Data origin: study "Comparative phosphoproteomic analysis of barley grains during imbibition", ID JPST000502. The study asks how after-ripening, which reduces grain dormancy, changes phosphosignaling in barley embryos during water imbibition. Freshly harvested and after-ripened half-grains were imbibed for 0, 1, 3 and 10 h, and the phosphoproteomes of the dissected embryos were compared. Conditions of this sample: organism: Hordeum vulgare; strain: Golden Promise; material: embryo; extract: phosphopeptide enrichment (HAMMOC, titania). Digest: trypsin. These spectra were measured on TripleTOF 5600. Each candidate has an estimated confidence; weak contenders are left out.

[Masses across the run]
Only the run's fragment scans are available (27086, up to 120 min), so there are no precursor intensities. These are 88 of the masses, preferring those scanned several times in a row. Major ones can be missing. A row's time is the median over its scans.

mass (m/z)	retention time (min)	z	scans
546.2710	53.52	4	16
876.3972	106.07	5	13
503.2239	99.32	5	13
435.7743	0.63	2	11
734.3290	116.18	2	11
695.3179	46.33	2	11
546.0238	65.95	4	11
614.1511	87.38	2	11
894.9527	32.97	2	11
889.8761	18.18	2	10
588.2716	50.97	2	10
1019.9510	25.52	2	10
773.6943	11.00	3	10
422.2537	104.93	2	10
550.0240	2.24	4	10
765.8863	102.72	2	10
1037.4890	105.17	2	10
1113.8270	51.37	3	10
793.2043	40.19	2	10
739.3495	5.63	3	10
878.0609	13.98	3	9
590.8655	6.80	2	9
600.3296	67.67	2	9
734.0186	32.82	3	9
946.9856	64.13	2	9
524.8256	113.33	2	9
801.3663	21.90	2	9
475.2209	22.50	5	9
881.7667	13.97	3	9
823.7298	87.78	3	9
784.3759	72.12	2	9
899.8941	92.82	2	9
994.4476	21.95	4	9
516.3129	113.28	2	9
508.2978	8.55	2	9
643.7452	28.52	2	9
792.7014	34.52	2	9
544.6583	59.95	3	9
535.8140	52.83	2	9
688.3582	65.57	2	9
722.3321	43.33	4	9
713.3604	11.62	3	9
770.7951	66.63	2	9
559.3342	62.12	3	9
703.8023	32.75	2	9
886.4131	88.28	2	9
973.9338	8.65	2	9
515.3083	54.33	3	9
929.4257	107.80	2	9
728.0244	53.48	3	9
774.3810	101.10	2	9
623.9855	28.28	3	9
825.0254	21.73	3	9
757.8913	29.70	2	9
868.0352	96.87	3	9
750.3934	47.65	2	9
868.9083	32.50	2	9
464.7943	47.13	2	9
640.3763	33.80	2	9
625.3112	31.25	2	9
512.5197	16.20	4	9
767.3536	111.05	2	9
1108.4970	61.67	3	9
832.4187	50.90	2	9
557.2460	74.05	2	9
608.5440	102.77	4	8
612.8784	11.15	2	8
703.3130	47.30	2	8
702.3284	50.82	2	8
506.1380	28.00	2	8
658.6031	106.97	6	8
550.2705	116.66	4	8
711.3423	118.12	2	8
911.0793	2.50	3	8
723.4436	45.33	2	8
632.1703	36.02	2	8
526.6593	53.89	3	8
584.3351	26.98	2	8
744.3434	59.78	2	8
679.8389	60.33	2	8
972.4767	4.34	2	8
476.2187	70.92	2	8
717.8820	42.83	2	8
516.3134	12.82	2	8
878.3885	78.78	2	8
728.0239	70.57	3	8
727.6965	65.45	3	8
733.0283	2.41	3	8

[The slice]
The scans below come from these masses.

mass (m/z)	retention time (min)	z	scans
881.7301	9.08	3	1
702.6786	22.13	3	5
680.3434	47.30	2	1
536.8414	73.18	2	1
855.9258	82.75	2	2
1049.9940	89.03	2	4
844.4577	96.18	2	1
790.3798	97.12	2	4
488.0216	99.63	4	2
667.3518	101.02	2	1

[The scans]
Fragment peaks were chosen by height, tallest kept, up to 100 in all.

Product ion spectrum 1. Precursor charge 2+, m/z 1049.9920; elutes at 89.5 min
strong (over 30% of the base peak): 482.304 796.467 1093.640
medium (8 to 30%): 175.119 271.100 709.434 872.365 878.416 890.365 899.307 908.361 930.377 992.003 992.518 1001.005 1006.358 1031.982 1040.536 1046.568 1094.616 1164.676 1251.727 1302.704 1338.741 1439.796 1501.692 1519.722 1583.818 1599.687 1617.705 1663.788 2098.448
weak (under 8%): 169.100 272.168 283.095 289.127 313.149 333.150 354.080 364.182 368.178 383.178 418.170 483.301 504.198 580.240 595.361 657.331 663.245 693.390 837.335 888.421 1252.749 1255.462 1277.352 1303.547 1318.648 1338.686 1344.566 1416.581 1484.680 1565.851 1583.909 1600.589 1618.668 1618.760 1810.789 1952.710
Fragment matches: {"y1+": 175.12, "b3-H3PO4+": 271.10, "b4-H3PO4+": 418.17, "y4+": 482.30, "y6+": 709.43, "y7+": 796.47, "b9-H3PO4+": 837.34, "b10-H3PO4+": 908.36, "prec-H3PO4++": 1001.01, "b10+": 1006.36, "y10+": 1093.64, "y11+": 1164.68, "y12+": 1251.73, "y13+": 1338.74, "y14+": 1439.80, "b16-H3PO4+": 1519.72, "y16-H2O+": 1565.85, "y16+": 1583.82, "b16-H2O+": 1599.69, "b16+": 1617.71}
Best hit: NS[Phospho]SFGSTSSAPSLSNLPPIR, probability 0.40; NSS[Phospho]FGSTSSAPSLSNLPPIR, probability 0.30; NSSFGS[Phospho]TSSAPSLSNLPPIR, probability 0.15; NSSFGST[Phospho]SSAPSLSNLPPIR, probability 0.05
The fragments leave the site open.

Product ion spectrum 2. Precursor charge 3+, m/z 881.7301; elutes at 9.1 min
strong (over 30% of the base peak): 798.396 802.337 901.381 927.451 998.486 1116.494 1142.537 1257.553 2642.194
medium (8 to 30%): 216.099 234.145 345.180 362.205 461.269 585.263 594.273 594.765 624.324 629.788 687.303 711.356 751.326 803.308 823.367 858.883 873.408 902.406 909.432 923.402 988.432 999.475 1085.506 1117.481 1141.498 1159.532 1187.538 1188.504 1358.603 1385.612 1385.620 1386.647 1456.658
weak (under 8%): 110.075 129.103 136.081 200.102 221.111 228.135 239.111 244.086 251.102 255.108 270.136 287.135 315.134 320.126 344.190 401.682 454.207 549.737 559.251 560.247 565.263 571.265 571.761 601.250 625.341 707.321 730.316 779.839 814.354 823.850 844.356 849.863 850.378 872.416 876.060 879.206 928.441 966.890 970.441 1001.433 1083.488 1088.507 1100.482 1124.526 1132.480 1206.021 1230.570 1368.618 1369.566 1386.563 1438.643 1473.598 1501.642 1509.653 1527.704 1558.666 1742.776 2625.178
Fragment matches: {"y1-H2O+": 129.10, "internal QA": 200.10, "internal SQ": 216.10, "internal VQ": 228.14, "y2+": 234.15, "internal SY": 251.10, "b2-NH3+": 255.11, "internal SQA": 287.14, "y3-H2O+": 344.19, "y3-NH3+": 345.18, "y3+": 362.21, "y4+": 461.27, "b10-H2O++": 549.74, "b5+": 559.25, "y11++": 571.76, "b11-H2O++": 585.26, "b11++": 594.27, "y5+": 624.32, "b12++": 629.79, "b6+": 687.30, "y6+": 711.36, "b14++": 751.33, "b15++": 779.84, "y7+": 798.40, "b7+": 802.34, "b16-H2O++": 814.35, "b16++": 823.37, "b17-H2O++": 849.86, "b17-NH3++": 850.38, "b17++": 858.88, "prec-NH3+++": 876.06, "y8-H2O+": 909.43, "b18++": 923.40, "y8+": 927.45, "b9-H2O+": 970.44, "b9+": 988.43, "y9+": 998.49, "b20-H2O++": 1001.43, "y10+": 1085.51, "b10+": 1116.49, "y11-H2O+": 1124.53, "b22-H2O++": 1132.48, "b22++": 1141.50, "y11+": 1142.54, "a11+": 1159.53, "b11+": 1187.54, "y12+": 1257.55, "b13-H2O+": 1368.62, "y13+": 1385.62, "b13+": 1386.65, "y14-H2O+": 1438.64, "y14+": 1456.66, "b14+": 1501.64, "y15-H2O+": 1509.65, "y15+": 1527.70, "b15+": 1558.67, "y17+": 1742.78}
Best hit: DRTGEQDVSQAAQDGSAESSYVQSK, probability 0.99

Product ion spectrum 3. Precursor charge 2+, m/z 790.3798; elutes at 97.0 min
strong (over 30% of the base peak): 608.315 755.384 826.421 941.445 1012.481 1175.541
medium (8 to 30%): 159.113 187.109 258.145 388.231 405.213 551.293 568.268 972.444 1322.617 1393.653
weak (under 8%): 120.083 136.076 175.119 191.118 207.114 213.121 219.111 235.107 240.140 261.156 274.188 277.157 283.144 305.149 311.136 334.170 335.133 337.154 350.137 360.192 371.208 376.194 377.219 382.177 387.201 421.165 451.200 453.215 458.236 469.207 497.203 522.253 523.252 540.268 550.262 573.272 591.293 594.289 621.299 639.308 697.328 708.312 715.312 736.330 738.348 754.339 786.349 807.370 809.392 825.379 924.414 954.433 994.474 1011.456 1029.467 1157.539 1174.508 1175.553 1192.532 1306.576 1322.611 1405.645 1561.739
Fragment matches: {"imm. F": 120.08, "imm. Y": 136.08, "a2+": 159.11, "y1+": 175.12, "b2+": 187.11, "internal AF-CO": 191.12, "internal YA-CO": 207.11, "internal AF": 219.11, "internal YA": 235.11, "b3+": 258.15, "y2+": 274.19, "internal FY-CO": 283.14, "internal FY": 311.14, "internal GYN": 335.13, "internal YAD": 350.14, "y3-NH3+": 371.21, "a4+": 377.22, "internal AFY": 382.18, "b4-H2O+": 387.20, "y3+": 388.23, "b4+": 405.21, "internal AFYA": 453.22, "internal FYAD": 497.20, "b5-H2O+": 550.26, "y4+": 551.29, "y5-NH3+": 591.29, "y5+": 608.32, "b6-H2O+": 621.30, "b6+": 639.31, "y12++": 697.33, "b7-H2O+": 736.33, "b7+": 754.34, "y6+": 755.38, "b8-H2O+": 807.37, "y7-NH3+": 809.39, "b8+": 825.38, "y7+": 826.42, "y8-NH3+": 924.41, "y8+": 941.45, "b9-H2O+": 954.43, "b9+": 972.44, "y9-H2O+": 994.47, "b10-H2O+": 1011.46, "y9+": 1012.48, "b10+": 1029.47, "y10-H2O+": 1157.54, "b11-H2O+": 1174.51, "y10+": 1175.55, "b11+": 1192.53, "b12+": 1306.58, "y11+": 1322.62, "y12+": 1393.65, "b13+": 1405.65}
Best hit: SVAFYADAFGYNVR, probability 0.99

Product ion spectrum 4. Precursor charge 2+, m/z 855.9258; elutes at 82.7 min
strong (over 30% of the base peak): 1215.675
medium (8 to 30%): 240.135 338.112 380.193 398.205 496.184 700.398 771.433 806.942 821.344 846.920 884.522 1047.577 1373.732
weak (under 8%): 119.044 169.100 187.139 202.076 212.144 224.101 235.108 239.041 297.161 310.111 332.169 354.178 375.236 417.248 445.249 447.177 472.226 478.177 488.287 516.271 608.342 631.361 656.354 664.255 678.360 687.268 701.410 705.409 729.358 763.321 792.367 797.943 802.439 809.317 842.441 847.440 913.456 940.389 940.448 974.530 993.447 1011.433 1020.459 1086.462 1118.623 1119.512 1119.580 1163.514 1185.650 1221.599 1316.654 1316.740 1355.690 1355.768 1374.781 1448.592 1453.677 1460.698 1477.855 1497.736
Fragment matches: {"internal AY": 235.11, "b2+": 239.04, "b3-H3PO4+": 240.14, "b4-H3PO4+": 297.16, "a3+": 310.11, "b3+": 338.11, "y3+": 375.24, "b5-H3PO4+": 398.21, "internal PAYI": 445.25, "b5-H2O+": 478.18, "b5+": 496.18, "y11++": 608.34, "y13-H2O++": 678.36, "y6+": 700.40, "b8-H3PO4+": 729.36, "y7+": 771.43, "prec-H3PO4++": 806.94, "b8-H2O+": 809.32, "b9-H3PO4+": 842.44, "prec-H2O++": 846.92, "y8+": 884.52, "b10-H2O+": 993.45, "y9+": 1047.58, "y10+": 1118.62, "y11+": 1215.68, "y12+": 1316.74, "y13+": 1373.73}
Best hit: S[Phospho]AVGTPAYIAPEVLSR, probability 0.99

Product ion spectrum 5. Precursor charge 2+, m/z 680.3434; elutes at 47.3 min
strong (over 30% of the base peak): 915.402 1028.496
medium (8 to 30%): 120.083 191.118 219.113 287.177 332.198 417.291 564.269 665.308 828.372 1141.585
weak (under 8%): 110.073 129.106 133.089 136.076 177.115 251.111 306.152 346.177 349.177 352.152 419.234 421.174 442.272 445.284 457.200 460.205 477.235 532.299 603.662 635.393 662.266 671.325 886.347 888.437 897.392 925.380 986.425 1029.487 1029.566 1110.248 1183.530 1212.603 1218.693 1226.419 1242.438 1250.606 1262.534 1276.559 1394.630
Fragment matches: {"imm. F": 120.08, "imm. Y": 136.08, "a2+": 191.12, "b2+": 219.11, "b3+": 332.20, "y3+": 349.18, "internal SYT": 352.15, "a4+": 417.29, "b4+": 445.28, "y4-NH3+": 460.21, "y4+": 477.24, "y5+": 564.27, "y6+": 665.31, "prec-H2O++": 671.33, "y7+": 828.37, "y8-H2O+": 897.39, "y8+": 915.40, "y9+": 1028.50, "y10+": 1141.59, "y11+": 1212.60}
Best hit: FALISYTSQSDK, probability 0.99

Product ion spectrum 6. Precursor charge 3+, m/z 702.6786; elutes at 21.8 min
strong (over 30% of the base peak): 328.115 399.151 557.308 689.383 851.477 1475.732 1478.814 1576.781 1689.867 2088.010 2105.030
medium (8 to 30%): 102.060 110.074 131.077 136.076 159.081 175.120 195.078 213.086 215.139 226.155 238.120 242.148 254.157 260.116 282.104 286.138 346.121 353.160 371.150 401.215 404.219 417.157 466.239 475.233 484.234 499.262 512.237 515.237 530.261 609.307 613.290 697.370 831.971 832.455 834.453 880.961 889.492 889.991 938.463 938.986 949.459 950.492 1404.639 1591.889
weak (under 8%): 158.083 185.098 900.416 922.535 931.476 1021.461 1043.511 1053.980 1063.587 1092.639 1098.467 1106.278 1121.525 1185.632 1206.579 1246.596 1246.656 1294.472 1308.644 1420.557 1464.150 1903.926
Fragment matches: {"y1+": 175.12, "b2-H2O+": 213.09, "internal LT": 215.14, "internal PK": 226.16, "internal QL": 242.15, "internal GEV": 286.14, "b3-H2O+": 328.12, "b3+": 346.12, "b4-H2O+": 399.15, "b4+": 417.16, "y7++": 475.23, "b5-H2O+": 512.24, "y4+": 557.31, "b6-H2O+": 613.29, "y12-H3PO4++": 689.38, "y15-H3PO4++": 831.97, "y7-H3PO4+": 851.48, "y15++": 880.96, "y16-H3PO4++": 889.49, "y16++": 938.46, "y7+": 949.46, "y9-H3PO4+": 1092.64, "y12+": 1475.73, "y13-H3PO4+": 1478.81, "y13+": 1576.78, "y14-H3PO4+": 1591.89, "y14+": 1689.87}
Best hit: ETDALTGEVQLPKS[Phospho]PRER, probability 0.99

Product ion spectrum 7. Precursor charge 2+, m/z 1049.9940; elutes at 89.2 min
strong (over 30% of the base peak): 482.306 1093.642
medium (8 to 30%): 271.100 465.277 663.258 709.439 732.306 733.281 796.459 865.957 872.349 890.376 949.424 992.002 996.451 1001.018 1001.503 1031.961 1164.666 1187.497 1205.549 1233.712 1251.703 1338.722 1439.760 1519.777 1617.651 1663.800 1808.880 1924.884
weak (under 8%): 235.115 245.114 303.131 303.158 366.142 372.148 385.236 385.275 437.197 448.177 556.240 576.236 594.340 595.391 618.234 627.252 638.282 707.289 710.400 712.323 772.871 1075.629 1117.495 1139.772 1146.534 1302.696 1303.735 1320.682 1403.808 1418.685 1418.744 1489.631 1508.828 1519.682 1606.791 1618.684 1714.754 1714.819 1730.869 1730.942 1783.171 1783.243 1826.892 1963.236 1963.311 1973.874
Fragment matches: {"b3-H2O+": 271.10, "y4-NH3+": 465.28, "y4+": 482.31, "y5+": 595.39, "y6+": 709.44, "y7+": 796.46, "prec-H3PO4++": 1001.02, "y10-H2O+": 1075.63, "y10+": 1093.64, "y11+": 1164.67, "b13-H3PO4+": 1205.55, "y12-H2O+": 1233.71, "y12+": 1251.70, "y13+": 1338.72, "y14+": 1439.76, "y15-H3PO4+": 1508.83, "b16-H3PO4+": 1519.68, "y15+": 1606.79, "b16+": 1617.65, "y16+": 1663.80, "b17+": 1714.75, "b19-H3PO4+": 1826.89, "b19+": 1924.88}
Best hit: NSSFGS[Phospho]TSSAPSLSNLPPIR, probability 0.65; NSS[Phospho]FGSTSSAPSLSNLPPIR, probability 0.10; NS[Phospho]SFGSTSSAPSLSNLPPIR, probability 0.10; NSSFGST[Phospho]SSAPSLSNLPPIR, probability 0.10
The fragments leave the site open.

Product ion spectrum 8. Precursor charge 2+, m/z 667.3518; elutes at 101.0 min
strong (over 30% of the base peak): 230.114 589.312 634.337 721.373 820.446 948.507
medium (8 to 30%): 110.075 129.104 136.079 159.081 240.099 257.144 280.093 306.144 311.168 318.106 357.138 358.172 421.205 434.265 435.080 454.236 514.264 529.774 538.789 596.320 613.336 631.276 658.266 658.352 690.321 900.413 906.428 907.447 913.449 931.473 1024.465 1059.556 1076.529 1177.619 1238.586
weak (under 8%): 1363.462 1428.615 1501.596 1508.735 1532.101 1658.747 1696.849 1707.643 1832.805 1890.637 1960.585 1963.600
Fragment matches: {"a2+": 129.10, "internal TQ": 230.11, "internal TQQ": 358.17, "y4+": 434.27, "b5+": 514.26, "y10-H2O++": 529.77, "y10++": 538.79, "y11++": 589.31, "b6-NH3+": 596.32, "b6+": 613.34, "y6+": 634.34, "prec-H2O++": 658.35, "y7+": 721.37, "y8+": 820.45, "y9-NH3+": 931.47, "y9+": 948.51, "y10-NH3+": 1059.56, "y11+": 1177.62}
Best hit: GVTQQVSAESSLK, probability 0.99

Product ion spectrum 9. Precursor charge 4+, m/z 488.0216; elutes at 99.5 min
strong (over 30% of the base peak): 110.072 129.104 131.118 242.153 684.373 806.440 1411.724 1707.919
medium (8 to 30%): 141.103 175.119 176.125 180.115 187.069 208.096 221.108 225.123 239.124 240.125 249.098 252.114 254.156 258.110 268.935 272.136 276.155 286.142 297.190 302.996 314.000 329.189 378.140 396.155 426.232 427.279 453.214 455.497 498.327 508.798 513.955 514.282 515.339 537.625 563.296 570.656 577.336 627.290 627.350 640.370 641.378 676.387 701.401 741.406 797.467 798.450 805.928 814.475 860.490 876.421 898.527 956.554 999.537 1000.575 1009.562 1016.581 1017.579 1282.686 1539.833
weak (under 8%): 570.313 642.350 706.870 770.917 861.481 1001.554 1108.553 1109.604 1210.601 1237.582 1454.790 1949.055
Fragment matches: {"imm. H": 110.07, "y1+": 175.12, "b2-NH3+": 225.12, "b2+": 242.15, "internal GEA": 258.11, "internal PAK": 297.19, "internal PAKE": 426.23, "y3-NH3+": 427.28, "y9++": 508.80, "y13+++": 513.96, "y4+": 515.34, "y14+++": 537.63, "y10++": 577.34, "y5-NH3+": 627.35, "y6-NH3+": 684.37, "y6+": 701.40, "y7-NH3+": 797.47, "y14++": 805.93, "y7+": 814.48, "y8-NH3+": 898.53, "y9+": 1016.58, "y9+ isotope": 1017.58, "y11+": 1282.69, "y12+": 1411.72, "y13+": 1539.83, "y15+": 1707.92, "prec+": 1949.06}
Best hit: IQPAKEEHTTLGEALRR, probability 0.99

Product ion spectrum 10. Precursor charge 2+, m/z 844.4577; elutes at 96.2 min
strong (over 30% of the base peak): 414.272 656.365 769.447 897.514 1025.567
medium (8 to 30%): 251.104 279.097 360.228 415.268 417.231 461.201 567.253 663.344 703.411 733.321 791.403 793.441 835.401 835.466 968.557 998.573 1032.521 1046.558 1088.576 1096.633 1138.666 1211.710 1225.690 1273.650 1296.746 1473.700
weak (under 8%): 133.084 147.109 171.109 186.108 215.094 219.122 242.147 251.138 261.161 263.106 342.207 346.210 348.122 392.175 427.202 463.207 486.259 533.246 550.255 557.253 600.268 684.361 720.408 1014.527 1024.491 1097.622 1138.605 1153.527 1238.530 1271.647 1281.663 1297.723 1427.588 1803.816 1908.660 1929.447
Fragment matches: {"a2+": 251.10, "b2+": 279.10, "y4+": 346.21, "b3+": 392.18, "b5+": 550.26, "y8+": 656.37, "b6+": 663.34, "y9+": 769.45, "b8+": 791.40, "prec-H2O++": 835.47, "y10+": 897.51, "y11+": 968.56, "b10-H2O+": 1014.53, "y12+": 1025.57, "b10+": 1032.52, "y13+": 1138.67, "y14+": 1225.69, "b13+": 1271.65, "y15+": 1296.75}
Best hit: DYLASLGAQLPAAAAGAK, probability 0.99

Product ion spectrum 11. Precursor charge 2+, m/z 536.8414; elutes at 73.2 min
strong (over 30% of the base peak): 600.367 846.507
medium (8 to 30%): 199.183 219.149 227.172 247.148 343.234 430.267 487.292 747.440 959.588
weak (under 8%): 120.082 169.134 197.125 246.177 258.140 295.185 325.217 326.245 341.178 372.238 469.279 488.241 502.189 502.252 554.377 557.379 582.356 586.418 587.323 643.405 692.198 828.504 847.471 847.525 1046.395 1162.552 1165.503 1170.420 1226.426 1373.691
Fragment matches: {"imm. F": 120.08, "a2+": 199.18, "b2+": 227.17, "y2+": 246.18, "b3+": 326.25, "y3+": 343.23, "y4+": 430.27, "y5-H2O+": 469.28, "y5+": 487.29, "y6-H2O+": 582.36, "y6+": 600.37, "b6+": 643.41, "y7+": 747.44, "y8-H2O+": 828.50, "y8+": 846.51, "y9+": 959.59}
Best hit: IIVFIGSPVK, probability 0.99

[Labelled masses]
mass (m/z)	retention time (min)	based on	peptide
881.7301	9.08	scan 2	DRTGEQDVSQAAQDGSAESSYVQSK
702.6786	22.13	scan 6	ETDALTGEVQLPKS[Phospho]PRER
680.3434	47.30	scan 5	FALISYTSQSDK
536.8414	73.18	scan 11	IIVFIGSPVK
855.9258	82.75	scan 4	S[Phospho]AVGTPAYIAPEVLSR
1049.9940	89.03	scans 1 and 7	NSSFGS[Phospho]TSSAPSLSNLPPIR (site uncertain)
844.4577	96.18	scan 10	DYLASLGAQLPAAAAGAK
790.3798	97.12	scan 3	SVAFYADAFGYNVR
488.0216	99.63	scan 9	IQPAKEEHTTLGEALRR
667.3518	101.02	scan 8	GVTQQVSAESSLK